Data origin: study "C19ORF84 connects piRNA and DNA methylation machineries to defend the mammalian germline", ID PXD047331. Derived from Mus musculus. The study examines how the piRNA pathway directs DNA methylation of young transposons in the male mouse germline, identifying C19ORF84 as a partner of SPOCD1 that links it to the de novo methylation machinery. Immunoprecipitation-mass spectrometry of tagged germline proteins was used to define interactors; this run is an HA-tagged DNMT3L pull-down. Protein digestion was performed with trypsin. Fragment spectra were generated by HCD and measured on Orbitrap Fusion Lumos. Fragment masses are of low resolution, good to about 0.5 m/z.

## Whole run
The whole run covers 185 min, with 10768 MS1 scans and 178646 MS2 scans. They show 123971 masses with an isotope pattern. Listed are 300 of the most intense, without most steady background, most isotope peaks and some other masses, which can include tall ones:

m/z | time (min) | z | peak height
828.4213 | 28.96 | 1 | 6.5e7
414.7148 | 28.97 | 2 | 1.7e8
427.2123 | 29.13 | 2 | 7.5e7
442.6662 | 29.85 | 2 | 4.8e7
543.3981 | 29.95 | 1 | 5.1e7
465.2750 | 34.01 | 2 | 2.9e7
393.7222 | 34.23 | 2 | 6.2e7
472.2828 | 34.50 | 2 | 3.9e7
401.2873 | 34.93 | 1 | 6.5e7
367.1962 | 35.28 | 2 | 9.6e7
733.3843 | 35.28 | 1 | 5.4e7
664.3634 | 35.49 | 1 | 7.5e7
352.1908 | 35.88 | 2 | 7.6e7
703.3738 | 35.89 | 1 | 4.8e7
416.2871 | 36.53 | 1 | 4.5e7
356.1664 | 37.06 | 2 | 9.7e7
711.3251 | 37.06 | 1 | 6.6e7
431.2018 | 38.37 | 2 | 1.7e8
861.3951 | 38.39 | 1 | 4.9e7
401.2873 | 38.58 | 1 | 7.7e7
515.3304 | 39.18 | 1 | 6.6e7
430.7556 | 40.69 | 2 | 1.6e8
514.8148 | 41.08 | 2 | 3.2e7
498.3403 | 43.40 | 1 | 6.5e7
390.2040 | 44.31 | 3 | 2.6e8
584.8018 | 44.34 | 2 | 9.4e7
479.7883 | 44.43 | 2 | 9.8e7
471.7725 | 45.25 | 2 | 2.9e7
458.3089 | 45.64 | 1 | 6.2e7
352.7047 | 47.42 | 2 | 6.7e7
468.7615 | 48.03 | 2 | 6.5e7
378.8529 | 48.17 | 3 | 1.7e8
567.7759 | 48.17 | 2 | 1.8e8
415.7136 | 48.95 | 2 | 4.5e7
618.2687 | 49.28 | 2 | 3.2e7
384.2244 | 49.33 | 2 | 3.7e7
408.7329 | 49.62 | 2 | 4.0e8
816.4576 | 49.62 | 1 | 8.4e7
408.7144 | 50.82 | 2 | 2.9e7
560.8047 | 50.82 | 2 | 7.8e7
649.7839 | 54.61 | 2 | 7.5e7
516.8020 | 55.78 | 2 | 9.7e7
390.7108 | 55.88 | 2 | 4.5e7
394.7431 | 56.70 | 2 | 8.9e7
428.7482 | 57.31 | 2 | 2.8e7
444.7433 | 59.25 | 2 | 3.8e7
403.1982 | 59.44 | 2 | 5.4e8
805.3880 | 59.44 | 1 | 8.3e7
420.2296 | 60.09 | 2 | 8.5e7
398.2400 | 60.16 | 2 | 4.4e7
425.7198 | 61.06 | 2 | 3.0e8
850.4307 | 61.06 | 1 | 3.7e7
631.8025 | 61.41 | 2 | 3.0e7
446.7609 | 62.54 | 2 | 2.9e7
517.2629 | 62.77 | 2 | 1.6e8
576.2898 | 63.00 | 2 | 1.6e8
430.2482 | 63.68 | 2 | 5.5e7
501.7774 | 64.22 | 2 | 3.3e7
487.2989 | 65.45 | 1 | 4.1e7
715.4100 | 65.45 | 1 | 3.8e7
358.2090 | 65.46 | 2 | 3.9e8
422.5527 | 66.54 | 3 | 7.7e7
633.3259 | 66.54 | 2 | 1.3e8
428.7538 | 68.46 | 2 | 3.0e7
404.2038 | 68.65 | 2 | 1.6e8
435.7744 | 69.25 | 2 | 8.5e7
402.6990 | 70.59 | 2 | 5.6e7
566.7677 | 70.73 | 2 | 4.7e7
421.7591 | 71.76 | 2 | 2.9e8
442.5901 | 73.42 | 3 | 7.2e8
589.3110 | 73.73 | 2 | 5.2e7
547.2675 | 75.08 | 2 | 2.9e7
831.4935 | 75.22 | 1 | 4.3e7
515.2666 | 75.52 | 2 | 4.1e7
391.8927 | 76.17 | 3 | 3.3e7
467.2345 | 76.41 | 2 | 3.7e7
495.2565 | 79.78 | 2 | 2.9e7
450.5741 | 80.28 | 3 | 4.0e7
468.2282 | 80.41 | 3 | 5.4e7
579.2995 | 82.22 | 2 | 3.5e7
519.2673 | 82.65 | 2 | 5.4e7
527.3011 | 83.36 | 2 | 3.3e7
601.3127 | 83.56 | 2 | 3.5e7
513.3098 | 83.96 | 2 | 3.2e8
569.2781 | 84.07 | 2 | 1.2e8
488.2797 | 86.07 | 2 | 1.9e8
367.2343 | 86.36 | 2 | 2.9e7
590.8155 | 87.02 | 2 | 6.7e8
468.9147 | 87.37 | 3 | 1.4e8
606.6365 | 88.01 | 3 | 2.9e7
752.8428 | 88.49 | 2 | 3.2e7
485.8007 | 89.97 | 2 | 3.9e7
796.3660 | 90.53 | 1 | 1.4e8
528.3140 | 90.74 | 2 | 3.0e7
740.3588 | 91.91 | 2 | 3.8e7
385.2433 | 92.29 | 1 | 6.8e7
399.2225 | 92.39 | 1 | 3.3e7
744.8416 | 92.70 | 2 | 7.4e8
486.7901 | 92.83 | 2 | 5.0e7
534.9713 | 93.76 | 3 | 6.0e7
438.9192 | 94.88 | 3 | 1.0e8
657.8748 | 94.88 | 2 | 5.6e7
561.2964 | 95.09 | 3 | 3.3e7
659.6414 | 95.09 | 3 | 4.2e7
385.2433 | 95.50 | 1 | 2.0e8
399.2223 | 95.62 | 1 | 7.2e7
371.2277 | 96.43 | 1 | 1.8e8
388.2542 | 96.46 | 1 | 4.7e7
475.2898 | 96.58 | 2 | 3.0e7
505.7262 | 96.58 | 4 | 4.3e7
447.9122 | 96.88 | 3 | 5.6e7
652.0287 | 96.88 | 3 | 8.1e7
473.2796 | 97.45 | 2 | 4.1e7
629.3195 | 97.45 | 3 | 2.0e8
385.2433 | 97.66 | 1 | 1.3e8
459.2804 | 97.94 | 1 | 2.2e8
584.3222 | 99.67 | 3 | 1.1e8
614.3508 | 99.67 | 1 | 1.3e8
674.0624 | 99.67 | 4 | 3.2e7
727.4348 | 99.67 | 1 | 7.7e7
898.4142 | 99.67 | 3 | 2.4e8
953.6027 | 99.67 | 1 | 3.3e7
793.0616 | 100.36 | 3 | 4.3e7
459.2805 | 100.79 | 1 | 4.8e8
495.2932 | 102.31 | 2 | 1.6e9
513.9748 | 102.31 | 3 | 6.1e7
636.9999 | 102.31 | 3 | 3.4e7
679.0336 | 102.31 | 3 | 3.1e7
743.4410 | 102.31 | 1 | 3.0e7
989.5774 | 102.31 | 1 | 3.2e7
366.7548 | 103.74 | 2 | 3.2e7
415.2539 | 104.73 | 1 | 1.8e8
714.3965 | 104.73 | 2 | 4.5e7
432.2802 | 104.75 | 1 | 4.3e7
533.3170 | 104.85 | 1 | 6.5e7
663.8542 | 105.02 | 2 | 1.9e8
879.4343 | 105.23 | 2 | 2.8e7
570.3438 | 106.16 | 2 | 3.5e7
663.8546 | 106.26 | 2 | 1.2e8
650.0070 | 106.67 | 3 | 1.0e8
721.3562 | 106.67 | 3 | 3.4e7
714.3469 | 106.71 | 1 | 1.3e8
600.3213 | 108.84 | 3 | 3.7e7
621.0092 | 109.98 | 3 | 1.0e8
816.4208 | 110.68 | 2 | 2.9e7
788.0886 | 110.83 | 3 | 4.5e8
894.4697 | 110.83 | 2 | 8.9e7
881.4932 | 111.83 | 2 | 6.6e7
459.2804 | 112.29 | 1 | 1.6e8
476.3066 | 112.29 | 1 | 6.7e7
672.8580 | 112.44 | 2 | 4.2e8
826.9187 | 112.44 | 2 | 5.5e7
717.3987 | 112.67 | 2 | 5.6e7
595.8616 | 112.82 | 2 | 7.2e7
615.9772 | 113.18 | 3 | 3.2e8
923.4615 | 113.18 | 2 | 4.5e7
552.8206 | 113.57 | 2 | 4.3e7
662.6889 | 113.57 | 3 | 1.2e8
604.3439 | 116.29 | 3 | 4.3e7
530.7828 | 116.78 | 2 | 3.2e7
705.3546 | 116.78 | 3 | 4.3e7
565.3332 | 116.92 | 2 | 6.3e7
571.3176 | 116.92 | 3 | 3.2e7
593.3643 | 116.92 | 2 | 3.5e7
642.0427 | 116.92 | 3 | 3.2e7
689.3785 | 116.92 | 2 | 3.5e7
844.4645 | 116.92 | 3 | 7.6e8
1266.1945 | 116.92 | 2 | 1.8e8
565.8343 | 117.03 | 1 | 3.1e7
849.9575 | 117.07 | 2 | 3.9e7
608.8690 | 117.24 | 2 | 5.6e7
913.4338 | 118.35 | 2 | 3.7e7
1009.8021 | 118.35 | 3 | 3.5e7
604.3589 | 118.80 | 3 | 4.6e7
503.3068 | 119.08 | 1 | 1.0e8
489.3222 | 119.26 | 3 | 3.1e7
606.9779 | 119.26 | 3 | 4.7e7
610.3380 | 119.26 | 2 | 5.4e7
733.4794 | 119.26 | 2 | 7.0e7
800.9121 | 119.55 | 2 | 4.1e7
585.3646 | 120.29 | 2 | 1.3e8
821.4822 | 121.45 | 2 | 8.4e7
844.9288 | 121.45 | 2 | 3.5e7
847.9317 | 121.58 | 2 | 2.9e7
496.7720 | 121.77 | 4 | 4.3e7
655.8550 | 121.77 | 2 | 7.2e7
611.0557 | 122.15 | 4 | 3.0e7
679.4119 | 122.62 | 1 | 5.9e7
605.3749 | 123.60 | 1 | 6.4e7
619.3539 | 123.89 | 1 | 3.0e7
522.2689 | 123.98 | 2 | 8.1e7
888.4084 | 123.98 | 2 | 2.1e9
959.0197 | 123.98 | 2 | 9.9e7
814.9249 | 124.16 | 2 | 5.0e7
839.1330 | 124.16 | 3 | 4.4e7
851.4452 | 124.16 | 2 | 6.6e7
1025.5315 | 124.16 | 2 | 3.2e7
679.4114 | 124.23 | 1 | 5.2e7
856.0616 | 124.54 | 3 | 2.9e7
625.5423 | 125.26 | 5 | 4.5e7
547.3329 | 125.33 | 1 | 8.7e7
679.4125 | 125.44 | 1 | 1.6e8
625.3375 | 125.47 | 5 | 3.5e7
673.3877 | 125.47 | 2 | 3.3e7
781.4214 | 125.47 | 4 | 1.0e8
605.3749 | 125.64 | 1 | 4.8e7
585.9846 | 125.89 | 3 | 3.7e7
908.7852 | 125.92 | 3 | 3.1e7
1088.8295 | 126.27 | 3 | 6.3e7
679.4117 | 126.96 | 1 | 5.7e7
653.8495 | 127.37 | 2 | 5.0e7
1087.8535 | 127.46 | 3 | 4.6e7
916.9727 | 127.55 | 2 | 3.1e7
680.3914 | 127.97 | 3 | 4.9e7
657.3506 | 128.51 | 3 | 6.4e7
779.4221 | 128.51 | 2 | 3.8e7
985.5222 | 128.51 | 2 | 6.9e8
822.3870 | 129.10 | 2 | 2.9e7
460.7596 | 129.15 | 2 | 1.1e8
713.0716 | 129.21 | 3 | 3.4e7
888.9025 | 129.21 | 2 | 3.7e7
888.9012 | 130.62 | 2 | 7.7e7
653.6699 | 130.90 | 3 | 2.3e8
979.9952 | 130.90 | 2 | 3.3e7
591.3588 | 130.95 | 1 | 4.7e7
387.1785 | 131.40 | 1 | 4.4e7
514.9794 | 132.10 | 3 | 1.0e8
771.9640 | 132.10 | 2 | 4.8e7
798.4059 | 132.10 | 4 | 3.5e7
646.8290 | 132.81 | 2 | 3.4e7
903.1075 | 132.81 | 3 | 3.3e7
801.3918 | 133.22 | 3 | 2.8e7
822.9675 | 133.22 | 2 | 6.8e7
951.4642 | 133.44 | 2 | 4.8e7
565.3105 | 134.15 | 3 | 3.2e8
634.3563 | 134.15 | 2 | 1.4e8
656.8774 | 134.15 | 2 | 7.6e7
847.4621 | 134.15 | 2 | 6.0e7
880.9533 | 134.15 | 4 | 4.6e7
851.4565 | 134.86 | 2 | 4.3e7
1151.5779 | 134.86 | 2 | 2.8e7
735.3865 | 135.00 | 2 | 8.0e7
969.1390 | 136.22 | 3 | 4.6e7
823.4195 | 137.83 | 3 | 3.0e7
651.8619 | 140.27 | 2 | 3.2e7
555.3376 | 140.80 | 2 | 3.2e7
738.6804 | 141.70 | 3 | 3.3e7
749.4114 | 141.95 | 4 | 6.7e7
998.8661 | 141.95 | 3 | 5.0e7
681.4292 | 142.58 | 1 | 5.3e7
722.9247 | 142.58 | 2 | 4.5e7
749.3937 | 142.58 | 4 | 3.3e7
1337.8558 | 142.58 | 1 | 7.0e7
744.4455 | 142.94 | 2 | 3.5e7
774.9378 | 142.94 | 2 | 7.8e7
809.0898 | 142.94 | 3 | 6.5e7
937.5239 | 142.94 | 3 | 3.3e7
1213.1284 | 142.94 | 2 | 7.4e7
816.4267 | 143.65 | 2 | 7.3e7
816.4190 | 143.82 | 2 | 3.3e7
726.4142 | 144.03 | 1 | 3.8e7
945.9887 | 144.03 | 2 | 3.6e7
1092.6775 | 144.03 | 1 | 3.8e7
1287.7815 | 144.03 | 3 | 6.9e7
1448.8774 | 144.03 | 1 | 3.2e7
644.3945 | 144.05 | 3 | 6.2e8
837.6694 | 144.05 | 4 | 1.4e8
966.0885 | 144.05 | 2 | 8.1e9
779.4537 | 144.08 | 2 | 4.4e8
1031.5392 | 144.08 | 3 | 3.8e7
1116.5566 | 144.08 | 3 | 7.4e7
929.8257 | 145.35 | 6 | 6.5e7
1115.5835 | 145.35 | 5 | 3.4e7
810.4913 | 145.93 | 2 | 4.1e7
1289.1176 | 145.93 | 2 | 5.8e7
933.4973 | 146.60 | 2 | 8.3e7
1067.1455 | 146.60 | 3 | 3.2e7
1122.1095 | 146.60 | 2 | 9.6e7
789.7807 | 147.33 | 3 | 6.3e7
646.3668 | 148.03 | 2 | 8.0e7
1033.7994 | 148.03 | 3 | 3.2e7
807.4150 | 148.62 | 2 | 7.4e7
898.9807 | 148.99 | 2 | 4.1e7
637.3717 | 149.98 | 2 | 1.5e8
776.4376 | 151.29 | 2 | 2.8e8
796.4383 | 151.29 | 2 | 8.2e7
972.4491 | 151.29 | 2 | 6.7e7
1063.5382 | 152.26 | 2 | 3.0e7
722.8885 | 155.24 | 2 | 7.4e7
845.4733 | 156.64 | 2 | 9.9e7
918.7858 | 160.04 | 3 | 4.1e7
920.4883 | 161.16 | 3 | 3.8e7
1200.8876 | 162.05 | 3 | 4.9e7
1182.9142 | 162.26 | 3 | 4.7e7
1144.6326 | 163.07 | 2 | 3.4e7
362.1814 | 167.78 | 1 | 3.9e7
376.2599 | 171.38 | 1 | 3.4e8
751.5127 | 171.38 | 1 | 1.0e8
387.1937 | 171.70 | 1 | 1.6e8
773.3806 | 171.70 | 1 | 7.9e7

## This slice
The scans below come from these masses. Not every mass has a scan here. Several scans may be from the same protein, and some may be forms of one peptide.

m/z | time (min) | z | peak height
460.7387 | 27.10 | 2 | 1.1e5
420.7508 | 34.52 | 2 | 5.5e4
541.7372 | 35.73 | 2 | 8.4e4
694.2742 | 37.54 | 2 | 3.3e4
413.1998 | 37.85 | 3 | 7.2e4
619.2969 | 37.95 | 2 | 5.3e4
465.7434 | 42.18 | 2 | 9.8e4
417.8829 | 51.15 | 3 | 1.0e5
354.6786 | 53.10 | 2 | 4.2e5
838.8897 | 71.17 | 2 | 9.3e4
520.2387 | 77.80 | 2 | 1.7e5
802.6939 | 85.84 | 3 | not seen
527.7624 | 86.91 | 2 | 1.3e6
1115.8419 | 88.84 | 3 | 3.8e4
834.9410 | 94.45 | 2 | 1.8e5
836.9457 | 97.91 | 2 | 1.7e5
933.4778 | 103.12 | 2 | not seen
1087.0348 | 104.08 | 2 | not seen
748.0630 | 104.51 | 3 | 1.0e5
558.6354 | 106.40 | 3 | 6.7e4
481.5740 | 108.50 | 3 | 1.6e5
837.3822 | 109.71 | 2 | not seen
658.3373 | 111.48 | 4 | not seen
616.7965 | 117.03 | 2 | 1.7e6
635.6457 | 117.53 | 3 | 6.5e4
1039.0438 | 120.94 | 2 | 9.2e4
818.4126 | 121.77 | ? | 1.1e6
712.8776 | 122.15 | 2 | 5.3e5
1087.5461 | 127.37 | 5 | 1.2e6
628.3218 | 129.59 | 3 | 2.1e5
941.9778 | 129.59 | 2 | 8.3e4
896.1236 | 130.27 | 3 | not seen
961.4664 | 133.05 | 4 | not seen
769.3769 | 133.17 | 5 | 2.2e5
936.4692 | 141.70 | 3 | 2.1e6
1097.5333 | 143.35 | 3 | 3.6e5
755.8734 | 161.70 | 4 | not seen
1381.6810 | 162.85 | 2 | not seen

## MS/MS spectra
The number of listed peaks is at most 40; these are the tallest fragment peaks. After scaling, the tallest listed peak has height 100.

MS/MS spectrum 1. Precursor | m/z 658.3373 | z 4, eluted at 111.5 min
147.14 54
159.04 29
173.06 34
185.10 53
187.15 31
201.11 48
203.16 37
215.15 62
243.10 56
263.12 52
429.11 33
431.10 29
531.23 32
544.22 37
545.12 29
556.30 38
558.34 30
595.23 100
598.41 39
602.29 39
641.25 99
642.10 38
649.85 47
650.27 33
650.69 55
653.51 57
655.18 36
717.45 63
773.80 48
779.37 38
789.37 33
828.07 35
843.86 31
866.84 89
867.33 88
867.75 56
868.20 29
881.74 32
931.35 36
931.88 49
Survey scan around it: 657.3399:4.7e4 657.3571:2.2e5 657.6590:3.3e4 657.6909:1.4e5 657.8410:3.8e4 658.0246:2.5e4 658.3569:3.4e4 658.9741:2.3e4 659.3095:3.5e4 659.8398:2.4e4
Peak assignments: 147.14 [y1], 159.04 [y3^2], 558.34 [y6], 655.18 [y7]
Interpretation: GAQGSPGPMGHAGAPGLAGPIGHPGSPGLK
Estimated confidence: weak, 60%
Other contenders: n/a

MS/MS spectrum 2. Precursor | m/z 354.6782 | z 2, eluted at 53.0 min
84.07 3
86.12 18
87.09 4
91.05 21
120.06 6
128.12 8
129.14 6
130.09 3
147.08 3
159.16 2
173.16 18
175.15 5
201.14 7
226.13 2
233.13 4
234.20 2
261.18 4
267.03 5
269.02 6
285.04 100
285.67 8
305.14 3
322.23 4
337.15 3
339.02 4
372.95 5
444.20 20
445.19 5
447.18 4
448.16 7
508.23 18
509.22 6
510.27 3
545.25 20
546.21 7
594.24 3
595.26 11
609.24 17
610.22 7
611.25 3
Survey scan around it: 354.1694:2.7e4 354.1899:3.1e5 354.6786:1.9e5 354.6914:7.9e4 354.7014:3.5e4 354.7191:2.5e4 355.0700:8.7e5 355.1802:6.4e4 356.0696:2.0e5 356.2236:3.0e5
Peak assignments: none made
Interpretation: unknown

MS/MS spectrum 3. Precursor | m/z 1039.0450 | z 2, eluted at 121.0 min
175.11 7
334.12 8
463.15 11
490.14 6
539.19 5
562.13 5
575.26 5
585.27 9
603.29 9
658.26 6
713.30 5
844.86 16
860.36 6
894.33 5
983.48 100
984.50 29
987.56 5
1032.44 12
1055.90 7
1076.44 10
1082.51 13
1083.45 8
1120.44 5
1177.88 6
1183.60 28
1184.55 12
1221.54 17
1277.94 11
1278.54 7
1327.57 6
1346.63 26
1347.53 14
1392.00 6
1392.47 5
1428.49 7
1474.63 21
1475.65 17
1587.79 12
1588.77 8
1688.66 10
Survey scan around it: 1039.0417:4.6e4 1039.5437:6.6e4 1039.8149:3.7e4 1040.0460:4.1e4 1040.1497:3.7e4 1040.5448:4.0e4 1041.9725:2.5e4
Peak assignments: 175.11 [y1], 490.14 [b5], 575.26 [a6], 585.27 [b6-H2O], 603.29 [b6], 713.30 [b7-H2O], 894.33 [b8], 983.48 [y10], 984.50 [y10 M+1], 1076.44 [b10-H2O], 1082.51 [y11], 1083.45 [y11 M+1], 1183.60 [y12], 1184.55 [y12 M+1], 1346.63 [y13], 1347.53 [y13 M+1], 1474.63 [y14], 1475.65 [y14 M+1], 1587.79 [y15], 1588.77 [y15 M+1]
Interpretation: ATGM[Oxidation]LLQYTVPGAEAAAQLR
Estimated confidence: strong, 90%
Other contenders: n/a

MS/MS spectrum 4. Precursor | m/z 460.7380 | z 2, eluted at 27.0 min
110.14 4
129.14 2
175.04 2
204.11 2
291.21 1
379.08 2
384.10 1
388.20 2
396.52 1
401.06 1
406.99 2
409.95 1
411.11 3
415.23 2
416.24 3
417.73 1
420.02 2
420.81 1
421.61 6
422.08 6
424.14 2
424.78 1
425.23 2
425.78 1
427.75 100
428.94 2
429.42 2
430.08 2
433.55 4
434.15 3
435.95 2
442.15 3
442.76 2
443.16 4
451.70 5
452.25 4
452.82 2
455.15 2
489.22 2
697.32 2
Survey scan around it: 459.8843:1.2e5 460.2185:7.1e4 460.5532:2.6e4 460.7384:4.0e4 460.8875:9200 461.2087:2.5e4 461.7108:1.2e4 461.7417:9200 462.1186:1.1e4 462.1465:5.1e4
Peak assignments: 129.14 [y1-H2O], 411.11 [y4-NH3], 451.70 [precursor-H2O^2]
Interpretation: HQNIHSGK
Estimated confidence: very weak, 25%
Other contenders: n/a

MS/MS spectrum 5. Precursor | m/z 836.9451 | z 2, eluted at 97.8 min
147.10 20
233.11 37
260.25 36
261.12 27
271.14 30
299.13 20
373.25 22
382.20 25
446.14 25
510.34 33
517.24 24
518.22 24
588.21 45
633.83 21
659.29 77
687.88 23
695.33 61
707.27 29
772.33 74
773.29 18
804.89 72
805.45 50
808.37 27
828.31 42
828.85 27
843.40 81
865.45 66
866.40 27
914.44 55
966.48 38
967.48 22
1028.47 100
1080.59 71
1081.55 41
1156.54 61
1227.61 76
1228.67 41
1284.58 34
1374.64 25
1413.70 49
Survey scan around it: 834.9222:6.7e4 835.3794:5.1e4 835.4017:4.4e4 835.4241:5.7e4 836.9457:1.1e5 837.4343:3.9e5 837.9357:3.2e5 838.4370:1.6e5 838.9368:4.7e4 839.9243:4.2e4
Peak assignments: 147.10 [y1], 260.25 [y2], 271.14 [a4], 299.13 [b4], 373.25 [y3], 446.14 [b5], 510.34 [y4], 687.88 [y12^2], 695.33 [y6], 707.27 [b7], 808.37 [b8 or y7], 828.31 [precursor-H2O^2], 828.85 [precursor-NH3^2], 865.45 [y8], 866.40 [y8 M+1], 966.48 [y9], 967.48 [y9 M+1], 1080.59 [y10], 1081.55 [y10 M+1], 1227.61 [y11], 1228.67 [y11 M+1], 1374.64 [y12], 1413.70 [b14]
Interpretation: AGGLM[Oxidation]FNTGIGQHILK
Estimated confidence: very strong, 99%
Other contenders: n/a

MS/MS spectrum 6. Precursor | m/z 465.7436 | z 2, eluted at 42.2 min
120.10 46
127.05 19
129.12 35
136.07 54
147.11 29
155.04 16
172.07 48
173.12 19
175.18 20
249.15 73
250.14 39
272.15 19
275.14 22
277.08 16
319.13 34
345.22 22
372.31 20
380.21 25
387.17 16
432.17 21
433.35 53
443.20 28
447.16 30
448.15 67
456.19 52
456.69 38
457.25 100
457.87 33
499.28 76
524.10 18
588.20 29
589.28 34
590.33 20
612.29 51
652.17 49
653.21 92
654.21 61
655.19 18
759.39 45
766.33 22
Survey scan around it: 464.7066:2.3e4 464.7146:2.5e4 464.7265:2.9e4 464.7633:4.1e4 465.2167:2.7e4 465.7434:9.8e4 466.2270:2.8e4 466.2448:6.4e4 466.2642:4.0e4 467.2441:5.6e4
Peak assignments: 120.10 [immonium F], 129.12 [y1-H2O], 147.11 [y1], 155.04 [b2-NH3], 172.07 [b2], 275.14 [y2], 319.13 [b3], 380.21 [y6^2], 432.17 [b4], 456.69 [precursor-H2O^2], 499.28 [y4], 612.29 [y5], 759.39 [y6], 766.33 [b7-H2O]
Interpretation: GNFLSHQK
Estimated confidence: very strong, 99%
Other contenders: n/a

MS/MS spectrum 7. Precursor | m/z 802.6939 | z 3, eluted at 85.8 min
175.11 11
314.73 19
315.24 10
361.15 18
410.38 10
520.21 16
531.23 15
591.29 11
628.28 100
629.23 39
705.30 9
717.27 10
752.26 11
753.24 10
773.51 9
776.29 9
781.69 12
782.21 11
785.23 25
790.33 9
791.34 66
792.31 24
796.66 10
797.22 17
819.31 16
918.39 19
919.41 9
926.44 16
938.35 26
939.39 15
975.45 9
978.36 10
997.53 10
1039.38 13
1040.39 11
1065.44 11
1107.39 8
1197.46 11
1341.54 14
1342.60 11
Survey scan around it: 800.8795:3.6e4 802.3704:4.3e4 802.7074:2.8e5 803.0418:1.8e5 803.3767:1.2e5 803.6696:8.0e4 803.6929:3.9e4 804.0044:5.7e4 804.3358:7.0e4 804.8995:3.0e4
Peak assignments: 175.11 [y1], 520.21 [y4-H2O or y14^3], 705.30 [b13^2], 752.26 [y6], 796.66 [precursor-H2O^3], 926.44 [y8], 978.36 [b9], 997.53 [y9], 1107.39 [b10]
Interpretation: SPEC[Carbamidomethyl]TGC[Carbamidomethyl]GEESSQASSLTLHLR
Estimated confidence: strong, 90%
Other contenders: n/a

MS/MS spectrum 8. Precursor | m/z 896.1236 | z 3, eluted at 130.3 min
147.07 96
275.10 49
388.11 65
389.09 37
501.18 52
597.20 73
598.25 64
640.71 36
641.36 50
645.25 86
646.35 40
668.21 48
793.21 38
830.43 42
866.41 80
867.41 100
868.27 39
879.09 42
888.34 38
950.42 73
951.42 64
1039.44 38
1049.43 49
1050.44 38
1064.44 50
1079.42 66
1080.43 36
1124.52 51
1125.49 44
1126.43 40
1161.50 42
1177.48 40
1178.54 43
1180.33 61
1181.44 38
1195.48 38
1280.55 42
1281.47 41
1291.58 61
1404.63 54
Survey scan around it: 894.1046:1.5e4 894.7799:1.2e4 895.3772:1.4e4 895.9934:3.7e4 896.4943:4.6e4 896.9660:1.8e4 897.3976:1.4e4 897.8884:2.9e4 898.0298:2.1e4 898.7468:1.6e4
Peak assignments: 640.71 [b11^2], 645.25 [y7], 646.35 [y7 M+1], 950.42 [y10], 1079.42 [y11], 1080.43 [y11 M+1], 1280.55 [b11], 1281.47 [b11 M+1]
Interpretation: EIEIAHVC[Carbamidomethyl]TVQILTEGFTPGAGSTR
Estimated confidence: strong, 90%
Other contenders: n/a

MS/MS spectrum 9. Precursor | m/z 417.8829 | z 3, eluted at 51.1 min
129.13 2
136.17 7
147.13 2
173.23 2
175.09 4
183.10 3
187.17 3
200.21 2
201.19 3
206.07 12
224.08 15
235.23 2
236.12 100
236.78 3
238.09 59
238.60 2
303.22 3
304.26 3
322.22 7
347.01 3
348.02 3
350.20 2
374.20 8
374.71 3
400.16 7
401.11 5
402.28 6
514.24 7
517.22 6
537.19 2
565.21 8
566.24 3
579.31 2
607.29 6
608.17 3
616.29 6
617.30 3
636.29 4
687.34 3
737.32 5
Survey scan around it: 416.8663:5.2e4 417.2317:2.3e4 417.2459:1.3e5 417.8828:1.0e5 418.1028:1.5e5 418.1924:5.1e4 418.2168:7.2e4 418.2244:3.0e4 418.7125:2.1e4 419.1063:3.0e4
Peak assignments: 136.17 [immonium Y], 175.09 [y1], 303.22 [y2], 517.22 [b5], 565.21 [y4], 566.24 [y4 M+1], 616.29 [b6], 617.30 [b6 M+1], 636.29 [y5], 687.34 [b7]
Interpretation: KGESDVAYVQR
Estimated confidence: strong, 90%
Other contenders: n/a

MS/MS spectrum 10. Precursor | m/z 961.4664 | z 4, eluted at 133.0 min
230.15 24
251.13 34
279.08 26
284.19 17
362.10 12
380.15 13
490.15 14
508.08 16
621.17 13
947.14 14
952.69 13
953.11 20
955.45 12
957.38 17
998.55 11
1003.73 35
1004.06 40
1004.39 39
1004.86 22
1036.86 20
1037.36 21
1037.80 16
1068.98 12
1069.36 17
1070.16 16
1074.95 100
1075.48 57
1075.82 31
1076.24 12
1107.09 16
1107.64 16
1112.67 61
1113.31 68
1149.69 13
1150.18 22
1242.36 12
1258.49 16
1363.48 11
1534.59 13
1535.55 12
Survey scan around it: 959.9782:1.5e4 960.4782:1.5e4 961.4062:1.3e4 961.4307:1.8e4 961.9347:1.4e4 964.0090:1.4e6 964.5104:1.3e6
Peak assignments: 251.13 [a2], 279.08 [b2], 284.19 [y2], 362.10 [b3-H2O], 380.15 [b3], 490.15 [b4-H2O], 508.08 [b4], 621.17 [b5], 947.14 [y24^3], 1004.06 [y26^3], 1074.95 [y28^3], 1112.67 [y29^3], 1242.36 [y21^2], 1363.48 [y23^2]
Interpretation: DYTQINVGNLELSANHNILQIVDVC[Carbamidomethyl]M[Oxidation]ESEKDHK
Estimated confidence: strong, 90%
Other contenders: n/a

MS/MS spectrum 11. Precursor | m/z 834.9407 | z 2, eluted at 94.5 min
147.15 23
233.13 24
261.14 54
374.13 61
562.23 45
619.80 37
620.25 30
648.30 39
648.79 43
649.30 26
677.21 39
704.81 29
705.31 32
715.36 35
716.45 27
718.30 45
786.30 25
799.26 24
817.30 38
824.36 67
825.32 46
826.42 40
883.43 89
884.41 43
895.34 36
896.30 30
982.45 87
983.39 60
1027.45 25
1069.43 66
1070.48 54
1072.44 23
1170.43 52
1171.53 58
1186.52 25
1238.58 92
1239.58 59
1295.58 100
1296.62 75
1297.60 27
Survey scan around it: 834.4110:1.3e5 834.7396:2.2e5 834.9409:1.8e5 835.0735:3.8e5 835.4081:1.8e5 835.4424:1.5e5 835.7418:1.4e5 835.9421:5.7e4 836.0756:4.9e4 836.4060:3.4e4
Peak assignments: 233.13 [a2], 261.14 [b2], 374.13 [b3], 619.80 [y14^2], 648.79 [y15^2], 705.31 [y16^2], 715.36 [y7], 786.30 [b9 or y8], 883.43 [y9], 884.41 [y9 M+1], 1027.45 [y11], 1238.58 [y14], 1239.58 [y14 M+1], 1295.58 [y15], 1296.62 [y15 M+1]
Interpretation: M[Oxidation]LLGPGGGSPAPATSLAR
Estimated confidence: strong, 90%
Other contenders: n/a

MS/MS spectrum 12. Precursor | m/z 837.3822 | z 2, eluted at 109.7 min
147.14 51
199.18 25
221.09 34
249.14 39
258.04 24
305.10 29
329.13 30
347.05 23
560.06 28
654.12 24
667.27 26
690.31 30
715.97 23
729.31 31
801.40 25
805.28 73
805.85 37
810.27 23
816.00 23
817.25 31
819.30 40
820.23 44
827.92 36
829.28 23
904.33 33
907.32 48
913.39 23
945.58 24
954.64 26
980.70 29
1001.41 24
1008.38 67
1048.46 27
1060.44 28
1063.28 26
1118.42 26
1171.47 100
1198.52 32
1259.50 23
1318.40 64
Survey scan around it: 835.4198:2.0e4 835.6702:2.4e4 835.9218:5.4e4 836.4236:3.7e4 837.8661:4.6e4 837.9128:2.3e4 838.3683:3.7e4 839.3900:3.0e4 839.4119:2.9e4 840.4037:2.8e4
Peak assignments: 221.09 [a2], 249.14 [b2], 690.31 [y6], 805.28 [y7], 827.92 [precursor-H2O^2], 904.33 [y8], 1198.52 [y10]
Interpretation: TFLNM[Oxidation]FVDSNQDAR
Estimated confidence: strong, 90%
Other contenders: n/a

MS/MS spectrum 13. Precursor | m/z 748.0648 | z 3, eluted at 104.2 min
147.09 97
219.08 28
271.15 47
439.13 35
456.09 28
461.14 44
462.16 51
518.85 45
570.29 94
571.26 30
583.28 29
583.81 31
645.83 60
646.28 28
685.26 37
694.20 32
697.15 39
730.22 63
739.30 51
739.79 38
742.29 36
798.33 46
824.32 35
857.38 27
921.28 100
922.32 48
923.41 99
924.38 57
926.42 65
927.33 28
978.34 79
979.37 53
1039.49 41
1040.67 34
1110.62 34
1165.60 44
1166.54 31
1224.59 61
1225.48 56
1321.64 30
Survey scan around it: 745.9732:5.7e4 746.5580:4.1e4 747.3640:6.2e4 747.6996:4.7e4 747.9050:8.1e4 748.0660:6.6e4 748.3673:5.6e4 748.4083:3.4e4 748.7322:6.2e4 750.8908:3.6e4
Peak assignments: 147.09 [y1], 461.14 [y9^2], 462.16 [b9^2], 518.85 [b10^2], 583.81 [b11^2], 742.29 [precursor-H2O^3], 824.32 [y8 or b8], 921.28 [y9], 922.32 [y9 M+1], 923.41 [b9], 924.38 [b9 M+1], 978.34 [y10], 979.37 [y10 M+1], 1165.60 [b11], 1166.54 [b11 M+1], 1321.64 [b13]
Interpretation: AALRPTDVVLEVGPGTGN[Deamidated]M[Oxidation]TVK
Estimated confidence: weak, 50%
Other contenders: AALRPTDVVLEVGP[Oxidation]GTGN[Deamidated]MTVK [very weak, 30%]
Same sequence; the site is what is uncertain.

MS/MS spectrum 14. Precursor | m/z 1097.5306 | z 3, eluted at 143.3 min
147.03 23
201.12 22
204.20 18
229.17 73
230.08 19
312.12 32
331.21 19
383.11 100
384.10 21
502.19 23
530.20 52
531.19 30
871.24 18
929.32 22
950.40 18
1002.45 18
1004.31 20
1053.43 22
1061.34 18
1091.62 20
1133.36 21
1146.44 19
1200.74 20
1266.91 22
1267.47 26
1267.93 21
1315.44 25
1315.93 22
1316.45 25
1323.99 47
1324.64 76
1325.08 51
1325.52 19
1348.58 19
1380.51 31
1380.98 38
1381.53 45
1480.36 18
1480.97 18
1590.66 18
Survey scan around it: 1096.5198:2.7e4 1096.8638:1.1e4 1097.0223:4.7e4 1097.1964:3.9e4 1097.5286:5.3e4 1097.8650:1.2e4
Peak assignments: 147.03 [y1], 201.12 [b2], 312.12 [b3-H2O], 331.21 [y3], 383.11 [b4-H2O], 384.10 [b4-H2O M+1], 530.20 [b5-H2O], 871.24 [b8-H2O], 1002.45 [y10], 1091.62 [precursor-H2O^3], 1146.44 [b10], 1200.74 [y12], 1315.44 [y24^2], 1380.98 [b25^2], 1480.97 [b27^2 or y27^2]
Interpretation: Q[Deamidated]AEAFLNNQEYVLAHTEMPTTLEGAEAAIK
Estimated confidence: weak, 60%
Other contenders: QAEAFLNN[Deamidated]QEYVLAHTEMPTTLEGAEAAIK [very weak, 10%]; QAEAFLN[Deamidated]NQEYVLAHTEMPTTLEGAEAAIK [very weak, 10%]; QAEAFLNNQ[Deamidated]EYVLAHTEMPTTLEGAEAAIK [very weak, 5%]
Same sequence; the site is what is uncertain.

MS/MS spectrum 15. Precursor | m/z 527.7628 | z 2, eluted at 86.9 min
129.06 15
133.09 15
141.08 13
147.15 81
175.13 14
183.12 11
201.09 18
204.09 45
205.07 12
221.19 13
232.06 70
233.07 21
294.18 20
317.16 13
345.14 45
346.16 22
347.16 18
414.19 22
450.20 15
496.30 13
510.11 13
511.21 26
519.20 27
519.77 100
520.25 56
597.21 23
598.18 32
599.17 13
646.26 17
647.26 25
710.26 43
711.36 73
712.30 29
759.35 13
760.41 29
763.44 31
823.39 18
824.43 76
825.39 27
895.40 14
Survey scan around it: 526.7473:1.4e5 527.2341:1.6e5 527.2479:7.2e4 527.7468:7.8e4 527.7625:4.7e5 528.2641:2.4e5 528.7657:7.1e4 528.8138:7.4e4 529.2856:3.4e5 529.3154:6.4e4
Peak assignments: 133.09 [a1], 175.13 [y1], 204.09 [a2], 232.06 [b2], 317.16 [a3], 345.14 [b3], 450.20 [y3], 597.21 [y4], 710.26 [y5], 823.39 [y6]
Interpretation: C[Carbamidomethyl]AILM[Oxidation]FQR
Estimated confidence: very strong, 99%
Other contenders: n/a

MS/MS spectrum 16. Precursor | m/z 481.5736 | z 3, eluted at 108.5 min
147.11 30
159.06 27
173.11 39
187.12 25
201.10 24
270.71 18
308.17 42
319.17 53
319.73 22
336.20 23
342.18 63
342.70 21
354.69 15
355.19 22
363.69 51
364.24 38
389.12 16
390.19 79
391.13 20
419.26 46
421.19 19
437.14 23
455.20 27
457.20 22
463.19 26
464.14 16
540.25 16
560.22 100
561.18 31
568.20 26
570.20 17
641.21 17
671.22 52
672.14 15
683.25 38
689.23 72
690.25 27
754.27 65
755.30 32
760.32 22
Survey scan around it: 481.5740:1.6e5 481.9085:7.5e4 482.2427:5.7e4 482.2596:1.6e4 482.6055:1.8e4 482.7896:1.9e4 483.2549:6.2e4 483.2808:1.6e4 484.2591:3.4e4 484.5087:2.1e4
Peak assignments: 336.20 [a3 or y6-H2O^2], 342.18 [b6^2], 364.24 [b3], 390.19 [y3], 391.13 [y3 M+1], 421.19 [b4], 540.25 [y10^2 or a5], 560.22 [y5], 561.18 [y5 M+1], 568.20 [b5], 683.25 [b6], 689.23 [y6], 690.25 [y6 M+1], 754.27 [b7], 755.30 [b7 M+1], 760.32 [y7]
Interpretation: LLHGFN[Deamidated]AEGIHFS
Estimated confidence: very strong, 98%
Other contenders: n/a

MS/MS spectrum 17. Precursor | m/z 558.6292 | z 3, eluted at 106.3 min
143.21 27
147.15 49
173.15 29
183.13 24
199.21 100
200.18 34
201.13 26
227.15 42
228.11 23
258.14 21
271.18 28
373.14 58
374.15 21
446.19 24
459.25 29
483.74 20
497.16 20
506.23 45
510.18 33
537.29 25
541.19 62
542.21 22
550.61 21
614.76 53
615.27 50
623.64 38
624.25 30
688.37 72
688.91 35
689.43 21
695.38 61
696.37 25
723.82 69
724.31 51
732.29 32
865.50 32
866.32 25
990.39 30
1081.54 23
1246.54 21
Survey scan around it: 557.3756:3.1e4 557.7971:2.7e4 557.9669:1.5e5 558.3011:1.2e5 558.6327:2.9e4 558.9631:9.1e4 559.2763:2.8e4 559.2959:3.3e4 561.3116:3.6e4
Compared with scan 5, this peptide measures about 0.99 Da heavier. Recurring here: that scan's b5, y1, y3, y4, y6, y8 and y12^2.
Peak assignments: 147.15 [y1], 271.18 [a4], 373.14 [y3], 374.15 [y3 M+1], 446.19 [b5], 459.25 [y12^3], 483.74 [y9^2], 497.16 [y13^3], 510.18 [y4], 541.19 [y10^2], 614.76 [y11^2], 688.37 [y12^2], 695.38 [y6], 696.37 [y6 M+1], 865.50 [y8], 1081.54 [y10]
Interpretation: AGGLM[Oxidation]FN[Deamidated]TGIGQHILK
Estimated confidence: strong, 95%
Other contenders: n/a

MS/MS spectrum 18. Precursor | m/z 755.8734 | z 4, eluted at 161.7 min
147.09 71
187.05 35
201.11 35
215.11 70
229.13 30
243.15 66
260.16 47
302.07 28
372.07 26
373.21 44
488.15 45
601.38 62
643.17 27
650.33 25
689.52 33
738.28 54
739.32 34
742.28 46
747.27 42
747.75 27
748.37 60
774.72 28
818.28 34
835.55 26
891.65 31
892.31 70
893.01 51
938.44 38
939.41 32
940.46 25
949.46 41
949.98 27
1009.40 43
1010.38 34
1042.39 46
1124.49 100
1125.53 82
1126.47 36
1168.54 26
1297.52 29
Peak assignments: 147.09 [y1], 215.11 [a2], 243.15 [b2], 260.16 [y2], 372.07 [b3], 373.21 [y3], 488.15 [y4], 601.38 [y5], 643.17 [b6], 742.28 [b13^2], 748.37 [y6], 892.31 [b16^2], 938.44 [y7], 1009.40 [y8], 1010.38 [y8 M+1], 1042.39 [b19^2], 1124.49 [y9], 1125.53 [y9 M+1], 1168.54 [b10]
Interpretation: LEEASLLHQFQADADDIDAW[Trp->Kynurenin]M[Oxidation]LDILK
Estimated confidence: strong, 90%
Other contenders: n/a

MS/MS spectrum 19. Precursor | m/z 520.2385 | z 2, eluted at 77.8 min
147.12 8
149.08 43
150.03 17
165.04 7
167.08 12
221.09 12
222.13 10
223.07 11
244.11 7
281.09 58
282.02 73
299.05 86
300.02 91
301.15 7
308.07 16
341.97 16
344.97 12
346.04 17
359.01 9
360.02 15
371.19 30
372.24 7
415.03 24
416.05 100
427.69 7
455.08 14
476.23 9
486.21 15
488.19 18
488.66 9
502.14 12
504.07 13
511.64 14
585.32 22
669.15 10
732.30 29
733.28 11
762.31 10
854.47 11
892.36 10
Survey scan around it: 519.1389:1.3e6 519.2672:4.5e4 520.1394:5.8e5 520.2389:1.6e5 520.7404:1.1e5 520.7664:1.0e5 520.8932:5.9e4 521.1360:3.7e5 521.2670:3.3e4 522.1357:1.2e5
Peak assignments: 244.11 [y4^2], 308.07 [b2], 371.19 [y3], 372.24 [y3 M+1], 455.08 [b3], 486.21 [y4], 585.32 [y5], 669.15 [b5], 732.30 [y6], 733.28 [y6 M+1], 892.36 [y7]
Interpretation: M[Oxidation]C[Carbamidomethyl]FVDPVR
Estimated confidence: strong, 90%
Other contenders: n/a

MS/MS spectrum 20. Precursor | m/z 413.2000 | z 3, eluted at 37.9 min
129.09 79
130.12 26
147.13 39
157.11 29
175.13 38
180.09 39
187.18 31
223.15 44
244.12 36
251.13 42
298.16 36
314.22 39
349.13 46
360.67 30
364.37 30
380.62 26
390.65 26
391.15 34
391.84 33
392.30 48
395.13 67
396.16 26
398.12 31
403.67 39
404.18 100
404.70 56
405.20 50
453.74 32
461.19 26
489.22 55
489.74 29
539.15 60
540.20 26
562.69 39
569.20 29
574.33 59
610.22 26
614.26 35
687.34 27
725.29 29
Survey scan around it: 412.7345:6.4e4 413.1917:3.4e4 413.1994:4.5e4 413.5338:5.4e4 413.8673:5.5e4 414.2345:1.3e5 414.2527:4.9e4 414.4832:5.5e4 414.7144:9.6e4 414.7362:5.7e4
Peak assignments: 157.11 [y1-H2O], 175.13 [y1], 360.67 [y7^2], 453.74 [y9^2], 489.22 [y10^2], 562.69 [y11^2]
Interpretation: LM[Oxidation]AGEDASGSKR
Estimated confidence: strong, 90%
Other contenders: n/a

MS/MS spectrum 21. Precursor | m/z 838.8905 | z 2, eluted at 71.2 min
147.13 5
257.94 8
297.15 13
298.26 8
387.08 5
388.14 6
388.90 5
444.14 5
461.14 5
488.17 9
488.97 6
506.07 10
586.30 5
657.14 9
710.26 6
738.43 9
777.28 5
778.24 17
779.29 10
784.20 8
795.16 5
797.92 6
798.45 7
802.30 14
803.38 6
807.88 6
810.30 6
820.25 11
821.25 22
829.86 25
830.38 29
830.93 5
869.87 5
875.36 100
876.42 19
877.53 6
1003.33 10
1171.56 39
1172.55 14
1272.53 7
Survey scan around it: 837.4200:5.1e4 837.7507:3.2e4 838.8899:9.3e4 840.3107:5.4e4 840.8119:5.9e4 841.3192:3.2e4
Peak assignments: 257.94 [b2], 387.08 [b3-H2O], 388.14 [b3-NH3], 488.17 [b4-H2O], 506.07 [b4], 657.14 [b6-NH3], 710.26 [y13^2], 778.24 [y7], 779.29 [y7 M+1], 784.20 [b7-H2O], 802.30 [b7], 803.38 [b7 M+1], 829.86 [precursor-H2O^2], 875.36 [y8], 876.42 [y8 M+1], 1003.33 [y9], 1171.56 [y11], 1172.55 [y11 M+1], 1272.53 [y12]
Interpretation: QEM[Oxidation]TPAQPPGSSFQR
Estimated confidence: strong, 90%
Other contenders: n/a

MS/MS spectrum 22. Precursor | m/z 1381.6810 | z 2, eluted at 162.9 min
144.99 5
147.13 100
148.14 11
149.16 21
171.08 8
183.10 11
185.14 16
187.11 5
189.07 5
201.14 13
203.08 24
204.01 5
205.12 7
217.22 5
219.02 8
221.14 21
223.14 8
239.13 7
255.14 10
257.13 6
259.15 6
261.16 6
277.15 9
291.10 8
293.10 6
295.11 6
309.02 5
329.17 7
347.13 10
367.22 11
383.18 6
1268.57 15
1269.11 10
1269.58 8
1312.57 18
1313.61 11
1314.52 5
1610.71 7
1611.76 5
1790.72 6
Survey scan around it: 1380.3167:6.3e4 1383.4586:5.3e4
Peak assignments: 147.13 [y1], 185.14 [b2-H2O], 203.08 [b2], 277.15 [y2-NH3], 1312.57 [y11], 1313.61 [y11 M+1], 1610.71 [y14], 1611.76 [y14 M+1]
Interpretation: SDLPFFDAC[Carbamidomethyl]VANLPYQISSPFVFK
Estimated confidence: weak, 60%
Other contenders: n/a

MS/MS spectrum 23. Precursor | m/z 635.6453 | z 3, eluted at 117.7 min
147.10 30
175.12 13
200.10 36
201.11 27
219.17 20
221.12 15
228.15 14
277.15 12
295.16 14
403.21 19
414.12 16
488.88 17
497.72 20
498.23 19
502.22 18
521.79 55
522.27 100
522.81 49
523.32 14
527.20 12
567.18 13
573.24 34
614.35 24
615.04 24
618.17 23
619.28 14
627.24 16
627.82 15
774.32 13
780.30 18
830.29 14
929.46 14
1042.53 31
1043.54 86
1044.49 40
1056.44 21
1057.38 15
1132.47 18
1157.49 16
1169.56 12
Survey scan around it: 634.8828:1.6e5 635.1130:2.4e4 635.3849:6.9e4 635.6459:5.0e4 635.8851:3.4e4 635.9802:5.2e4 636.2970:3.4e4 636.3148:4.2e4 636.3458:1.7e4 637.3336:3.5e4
Peak assignments: 175.12 [y1], 219.17 [a2], 403.21 [y3], 502.22 [y4], 567.18 [y10^2], 573.24 [y5], 614.35 [y11-H2O^2], 830.29 [y14^2], 1132.47 [y10]
Interpretation: VFEFHLPAEDM[Oxidation]AVIDR
Estimated confidence: strong, 90%
Other contenders: n/a

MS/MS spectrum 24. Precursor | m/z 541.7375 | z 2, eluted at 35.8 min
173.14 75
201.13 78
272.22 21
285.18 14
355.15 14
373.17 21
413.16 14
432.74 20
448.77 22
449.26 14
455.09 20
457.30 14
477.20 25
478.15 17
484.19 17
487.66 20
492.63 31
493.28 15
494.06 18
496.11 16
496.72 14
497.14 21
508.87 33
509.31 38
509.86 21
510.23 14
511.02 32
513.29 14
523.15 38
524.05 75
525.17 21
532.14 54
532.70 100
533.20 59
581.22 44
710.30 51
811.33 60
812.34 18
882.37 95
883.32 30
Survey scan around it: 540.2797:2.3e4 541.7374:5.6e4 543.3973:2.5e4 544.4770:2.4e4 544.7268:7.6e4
Peak assignments: 173.14 [a2], 201.13 [b2], 272.22 [b3], 355.15 [b4-H2O], 373.17 [b4], 432.74 [y8-H2O^2], 477.20 [y4-NH3], 484.19 [b5-H2O], 532.70 [precursor-H2O^2], 581.22 [y5], 710.30 [y6], 811.33 [y7], 812.34 [y7 M+1], 882.37 [y8], 883.32 [y8 M+1]
Interpretation: AEATESAM[Oxidation]EK
Estimated confidence: very strong, 99%
Other contenders: n/a

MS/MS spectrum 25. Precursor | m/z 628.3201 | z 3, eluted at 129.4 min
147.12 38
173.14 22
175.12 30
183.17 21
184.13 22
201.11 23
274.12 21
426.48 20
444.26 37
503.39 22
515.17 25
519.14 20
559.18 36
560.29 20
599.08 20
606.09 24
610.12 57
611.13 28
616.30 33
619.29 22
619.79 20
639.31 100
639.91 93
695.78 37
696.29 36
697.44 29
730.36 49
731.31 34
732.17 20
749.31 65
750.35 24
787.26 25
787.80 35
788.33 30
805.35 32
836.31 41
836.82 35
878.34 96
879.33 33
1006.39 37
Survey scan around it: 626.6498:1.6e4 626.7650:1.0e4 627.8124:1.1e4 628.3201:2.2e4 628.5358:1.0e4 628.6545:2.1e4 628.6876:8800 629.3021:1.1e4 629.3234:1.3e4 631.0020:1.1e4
Peak assignments: 175.12 [y1], 184.13 [a2], 274.12 [y2], 444.26 [y4], 503.39 [b9^2], 559.18 [y5], 616.30 [b6], 730.36 [b7], 749.31 [y6], 750.35 [y6 M+1], 787.80 [y13^2], 805.35 [b14^2], 836.31 [y14^2], 878.34 [y7], 879.33 [y7 M+1], 1006.39 [y8]
Interpretation: NPPPPINFQEW[Trp->Kynurenin]DGLVR
Estimated confidence: strong, 90%
Other contenders: n/a

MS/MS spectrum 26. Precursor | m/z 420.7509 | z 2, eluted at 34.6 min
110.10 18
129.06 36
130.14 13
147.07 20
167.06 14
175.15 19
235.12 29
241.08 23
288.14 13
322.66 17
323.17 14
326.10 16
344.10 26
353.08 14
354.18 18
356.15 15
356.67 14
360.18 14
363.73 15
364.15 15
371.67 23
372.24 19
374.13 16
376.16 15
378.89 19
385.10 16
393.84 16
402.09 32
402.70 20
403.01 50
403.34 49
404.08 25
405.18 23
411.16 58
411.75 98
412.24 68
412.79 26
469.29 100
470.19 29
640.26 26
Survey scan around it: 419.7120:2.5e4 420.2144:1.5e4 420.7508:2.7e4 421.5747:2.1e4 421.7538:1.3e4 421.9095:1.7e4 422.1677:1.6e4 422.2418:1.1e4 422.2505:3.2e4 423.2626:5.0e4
Peak assignments: 129.06 [y1-H2O], 147.07 [y1], 235.12 [y4^2], 241.08 [b4-H2O], 354.18 [b5-H2O or y3-H2O], 363.73 [y7^2], 372.24 [y3], 411.75 [precursor-H2O^2], 469.29 [y4], 470.19 [y4 M+1]
Interpretation: GGSGLPPKK
Estimated confidence: strong, 95%
Other contenders: n/a

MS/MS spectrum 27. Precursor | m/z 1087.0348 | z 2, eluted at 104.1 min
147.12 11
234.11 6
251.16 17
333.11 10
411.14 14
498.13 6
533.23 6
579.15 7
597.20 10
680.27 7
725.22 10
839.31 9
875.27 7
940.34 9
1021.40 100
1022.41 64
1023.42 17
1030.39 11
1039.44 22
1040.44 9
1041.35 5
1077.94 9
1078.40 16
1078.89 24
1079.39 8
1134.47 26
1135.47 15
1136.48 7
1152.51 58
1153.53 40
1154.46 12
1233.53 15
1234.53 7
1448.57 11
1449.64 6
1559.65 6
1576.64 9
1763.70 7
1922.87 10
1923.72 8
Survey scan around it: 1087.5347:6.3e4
Peak assignments: 147.12 [y1], 234.11 [b2-NH3], 251.16 [b2], 333.11 [y3], 411.14 [b3], 498.13 [b4], 533.23 [y5], 579.15 [b5-H2O], 597.20 [b5], 680.27 [y6], 725.22 [b6], 839.31 [b7], 940.34 [b8], 1021.40 [y9], 1022.41 [y9 M+1], 1030.39 [y18^2], 1039.44 [b9], 1040.44 [b9 M+1], 1077.94 [precursor-H2O^2], 1078.89 [precursor-NH3^2], 1134.47 [y10], 1152.51 [b10], 1153.53 [b10 M+1], 1233.53 [y11], 1234.53 [y11 M+1], 1448.57 [y13], 1449.64 [y13 M+1], 1559.65 [y14-NH3], 1576.64 [y14], 1922.87 [y17], 1923.72 [y17 M+1]
Interpretation: IHC[Carbamidomethyl]SVQNTVIPEDFSIADK
Estimated confidence: very strong, 99%
Other contenders: n/a

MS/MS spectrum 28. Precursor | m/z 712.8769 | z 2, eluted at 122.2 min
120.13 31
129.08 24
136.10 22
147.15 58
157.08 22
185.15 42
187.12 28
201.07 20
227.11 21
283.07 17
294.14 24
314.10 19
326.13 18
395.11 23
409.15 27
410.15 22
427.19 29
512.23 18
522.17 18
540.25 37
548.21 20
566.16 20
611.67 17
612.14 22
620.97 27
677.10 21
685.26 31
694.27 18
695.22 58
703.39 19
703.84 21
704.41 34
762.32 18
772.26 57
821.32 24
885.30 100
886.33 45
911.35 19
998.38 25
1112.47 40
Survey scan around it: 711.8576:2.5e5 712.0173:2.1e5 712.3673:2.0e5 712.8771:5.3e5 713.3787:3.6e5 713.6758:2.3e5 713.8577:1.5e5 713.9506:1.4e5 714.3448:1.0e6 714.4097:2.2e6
Peak assignments: 129.08 [y1-H2O], 136.10 [immonium Y], 147.15 [y1], 157.08 [a2], 185.15 [b2], 294.14 [y2], 409.15 [y3 or b4-H2O], 427.19 [b4], 512.23 [a5], 522.17 [y4], 540.25 [b5], 620.97 [y10^2], 685.26 [y5], 703.84 [precursor-H2O^2], 772.26 [y6], 885.30 [y7], 886.33 [y7 M+1], 998.38 [y8], 1112.47 [y9]
Interpretation: LAQNILSYLDM[Oxidation]K
Estimated confidence: very strong, 99%
Other contenders: n/a

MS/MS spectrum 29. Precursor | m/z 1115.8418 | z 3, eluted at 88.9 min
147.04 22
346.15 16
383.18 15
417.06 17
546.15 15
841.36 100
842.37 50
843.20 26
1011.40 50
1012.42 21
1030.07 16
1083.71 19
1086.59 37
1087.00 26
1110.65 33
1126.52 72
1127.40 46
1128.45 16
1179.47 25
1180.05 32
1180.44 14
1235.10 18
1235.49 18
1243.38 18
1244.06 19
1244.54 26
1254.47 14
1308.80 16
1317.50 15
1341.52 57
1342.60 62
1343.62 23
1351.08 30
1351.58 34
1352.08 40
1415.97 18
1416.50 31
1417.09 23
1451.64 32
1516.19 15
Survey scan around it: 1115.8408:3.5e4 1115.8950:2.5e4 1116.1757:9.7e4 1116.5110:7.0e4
Peak assignments: 417.06 [a4], 841.36 [y8], 1011.40 [y10], 1012.42 [y10 M+1], 1086.59 [y21^2], 1110.65 [b20^2], 1126.52 [y11], 1127.40 [y11 M+1], 1180.05 [y22^2], 1243.38 [y23^2], 1244.54 [b23-NH3^2 or b23-H2O^2], 1254.47 [y12], 1341.52 [y13], 1351.58 [y25^2], 1415.97 [y26^2], 1451.64 [y27^2], 1516.19 [y28^2]
Interpretation: VSEEAESQQWDTSKGDQVSQN[Deamidated]GLPAEQGSPR
Estimated confidence: weak, 40%
Other contenders: n/a

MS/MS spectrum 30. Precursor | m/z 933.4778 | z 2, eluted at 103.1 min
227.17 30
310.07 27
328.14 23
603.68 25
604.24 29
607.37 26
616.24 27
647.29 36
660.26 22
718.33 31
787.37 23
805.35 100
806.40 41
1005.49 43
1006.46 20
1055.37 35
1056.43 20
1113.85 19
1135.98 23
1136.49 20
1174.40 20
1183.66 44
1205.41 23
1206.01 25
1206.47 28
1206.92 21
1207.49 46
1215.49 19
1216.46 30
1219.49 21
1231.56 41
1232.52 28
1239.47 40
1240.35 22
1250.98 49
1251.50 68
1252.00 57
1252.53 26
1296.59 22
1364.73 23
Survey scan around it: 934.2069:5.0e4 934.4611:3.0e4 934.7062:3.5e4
Peak assignments: 1055.37 [y10], 1056.43 [y10 M+1], 1183.66 [y11], 1296.59 [y12]
Interpretation: SLIQGALQGC[Carbamidomethyl]SVSGM[Oxidation]TLK
Estimated confidence: weak, 60%
Other contenders: n/a

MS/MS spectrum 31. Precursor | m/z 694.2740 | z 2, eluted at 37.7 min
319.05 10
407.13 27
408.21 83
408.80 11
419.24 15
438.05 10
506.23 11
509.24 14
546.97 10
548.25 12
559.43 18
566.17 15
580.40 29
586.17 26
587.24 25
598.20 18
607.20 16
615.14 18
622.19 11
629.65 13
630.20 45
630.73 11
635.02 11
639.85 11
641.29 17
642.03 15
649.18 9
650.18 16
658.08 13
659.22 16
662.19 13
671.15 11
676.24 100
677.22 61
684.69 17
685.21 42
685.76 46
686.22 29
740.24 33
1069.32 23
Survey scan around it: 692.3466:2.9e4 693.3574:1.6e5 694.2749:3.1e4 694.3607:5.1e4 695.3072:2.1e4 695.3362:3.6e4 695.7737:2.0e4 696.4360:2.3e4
Peak assignments: 319.05 [b3], 419.24 [y3], 506.23 [y4], 615.14 [y10^2], 630.20 [b6-H2O], 685.21 [precursor-H2O^2], 740.24 [y6], 1069.32 [y9]
Interpretation: SAC[Carbamidomethyl]NSQSM[Oxidation]SPM[Oxidation]R
Estimated confidence: strong, 90%
Other contenders: n/a

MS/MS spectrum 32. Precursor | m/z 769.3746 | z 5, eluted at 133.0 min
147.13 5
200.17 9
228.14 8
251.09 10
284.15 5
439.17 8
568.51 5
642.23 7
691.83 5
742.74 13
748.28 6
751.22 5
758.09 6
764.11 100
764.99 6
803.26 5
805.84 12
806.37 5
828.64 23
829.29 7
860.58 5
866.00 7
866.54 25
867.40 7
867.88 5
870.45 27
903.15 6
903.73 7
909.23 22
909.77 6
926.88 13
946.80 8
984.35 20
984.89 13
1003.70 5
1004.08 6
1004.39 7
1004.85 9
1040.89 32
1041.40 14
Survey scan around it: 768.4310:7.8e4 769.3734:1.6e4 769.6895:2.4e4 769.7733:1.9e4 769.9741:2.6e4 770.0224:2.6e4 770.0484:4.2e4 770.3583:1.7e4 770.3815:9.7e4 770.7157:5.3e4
The same neutral mass as scan 10, in a different charge state and at about the same time. Recurring here: that scan's y2, y24^3 and y26^3.
Peak assignments: 147.13 [y1], 200.17 [y3^2], 251.09 [a2], 284.15 [y2], 806.37 [a7], 828.64 [y21^3], 909.23 [y23^3], 946.80 [y24^3], 984.89 [y25^3], 1004.08 [y26^3]
Interpretation: DYTQINVGNLELSANHNILQIVDVC[Carbamidomethyl]M[Oxidation]ESEKDHK
Estimated confidence: strong, 90%
Other contenders: n/a

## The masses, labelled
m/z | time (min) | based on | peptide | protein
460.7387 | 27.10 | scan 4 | HQNIHSGK (only a guess) | Znf260, if the peptide is right
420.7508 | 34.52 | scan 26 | GGSGLPPKK | Ddx17
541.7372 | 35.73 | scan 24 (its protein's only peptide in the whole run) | AEATESAM[Oxidation]EK | Hnrnpa2b1 (rests on one peptide)
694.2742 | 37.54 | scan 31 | SAC[Carbamidomethyl]NSQSM[Oxidation]SPM[Oxidation]R | Grb14
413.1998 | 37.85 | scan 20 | LM[Oxidation]AGEDASGSKR | Zfyve21
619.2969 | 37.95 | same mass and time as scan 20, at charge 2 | LM[Oxidation]AGEDASGSKR | Zfyve21
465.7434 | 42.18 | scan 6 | GNFLSHQK | Znf260
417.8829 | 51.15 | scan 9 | KGESDVAYVQR | Ccdc137
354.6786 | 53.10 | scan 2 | not assigned | -
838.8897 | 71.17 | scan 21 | QEM[Oxidation]TPAQPPGSSFQR | Ccdc137
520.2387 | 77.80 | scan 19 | M[Oxidation]C[Carbamidomethyl]FVDPVR | Zfyve21
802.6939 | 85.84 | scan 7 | SPEC[Carbamidomethyl]TGC[Carbamidomethyl]GEESSQASSLTLHLR | Znf260
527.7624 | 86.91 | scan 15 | C[Carbamidomethyl]AILM[Oxidation]FQR | Dimt1
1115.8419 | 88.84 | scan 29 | VSEEAESQQWDTSKGDQVSQN[Deamidated]GLPAEQGSPR (only a guess) | Sptbn1, if the peptide is right
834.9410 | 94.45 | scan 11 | M[Oxidation]LLGPGGGSPAPATSLAR | Ccdc137
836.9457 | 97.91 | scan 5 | AGGLM[Oxidation]FNTGIGQHILK | Dimt1
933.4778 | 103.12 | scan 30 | SLIQGALQGC[Carbamidomethyl]SVSGM[Oxidation]TLK (uncertain) | Zmym4, if the peptide is right
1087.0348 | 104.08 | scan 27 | IHC[Carbamidomethyl]SVQNTVIPEDFSIADK | Dimt1
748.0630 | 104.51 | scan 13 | AALRPTDVVLEVGPGTGN[Deamidated]M[Oxidation]TVK (uncertain) | Dimt1, if the peptide is right
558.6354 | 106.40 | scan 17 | AGGLM[Oxidation]FN[Deamidated]TGIGQHILK | Dimt1
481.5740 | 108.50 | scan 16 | LLHGFN[Deamidated]AEGIHFS | Dimt1
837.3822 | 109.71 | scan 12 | TFLNM[Oxidation]FVDSNQDAR | Med14
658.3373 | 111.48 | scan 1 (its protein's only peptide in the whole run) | GAQGSPGPMGHAGAPGLAGPIGHPGSPGLK (uncertain) | Col4a4, if the peptide is right (rests on one peptide)
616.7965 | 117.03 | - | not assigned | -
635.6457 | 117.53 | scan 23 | VFEFHLPAEDM[Oxidation]AVIDR | Akr1cl
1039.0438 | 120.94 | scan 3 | ATGM[Oxidation]LLQYTVPGAEAAAQLR | Zfyve21
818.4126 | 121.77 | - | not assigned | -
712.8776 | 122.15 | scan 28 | LAQNILSYLDM[Oxidation]K | Bag5
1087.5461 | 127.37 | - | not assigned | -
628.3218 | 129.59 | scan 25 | NPPPPINFQEW[Trp->Kynurenin]DGLVR | Dimt1
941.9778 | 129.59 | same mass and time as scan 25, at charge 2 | NPPPPINFQEW[Trp->Kynurenin]DGLVR | Dimt1
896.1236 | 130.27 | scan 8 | EIEIAHVC[Carbamidomethyl]TVQILTEGFTPGAGSTR | Zfyve21
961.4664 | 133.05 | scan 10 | DYTQINVGNLELSANHNILQIVDVC[Carbamidomethyl]M[Oxidation]ESEKDHK | Ddx17
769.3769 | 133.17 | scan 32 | DYTQINVGNLELSANHNILQIVDVC[Carbamidomethyl]M[Oxidation]ESEKDHK | Ddx17
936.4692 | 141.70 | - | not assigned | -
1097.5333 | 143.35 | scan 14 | Q[Deamidated]AEAFLNNQEYVLAHTEMPTTLEGAEAAIK (site uncertain) | Sptbn1
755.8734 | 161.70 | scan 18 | LEEASLLHQFQADADDIDAW[Trp->Kynurenin]M[Oxidation]LDILK | Sptbn1
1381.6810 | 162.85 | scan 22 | SDLPFFDAC[Carbamidomethyl]VANLPYQISSPFVFK (uncertain) | Dimt1, if the peptide is right

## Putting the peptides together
- Scans 3, 8, 19 and 20: 4 peptides of Zinc finger FYVE domain-containing protein 21 (Zfyve21, Q8VCM3). These scans cover residues 87-94 and 156-212 of its 234 residues.
- Scans 5, 15, 16, 17, 25 and 27: 5 peptides of Dimethyladenosine transferase (Dimt1, Q9D0D4). These scans cover residues 25-40, 150-157, 213-228, 257-275 and 301-313 of its 313 residues. Scans 13 and 22 may belong here too.
- Scans 6 and 7: 2 peptides of Zinc finger protein 260 (Znf260, Q62513). These scans cover residues 50-71 and 92-99 of its 407 residues. Scan 4 may belong here too.
- Scans 9, 11 and 21: 3 peptides of Coiled-coil domain-containing protein 137 (Ccdc137, Q8R0K4). These scans cover residues 118-128, 229-246 and 270-284 of its 290 residues.
- Scans 10, 26 and 32: 2 peptides of Probable ATP-dependent RNA helicase DDX17 (Ddx17, Q501J6). These scans cover residues 22-30 and 294-326 of its 650 residues.
- Scans 14 and 18: 2 peptides of Spectrin beta chain, non-erythrocytic 1 (Sptbn1, Q62261). These scans cover residues 740-765 and 1180-1209 of its 2363 residues. Scan 29 may belong here too.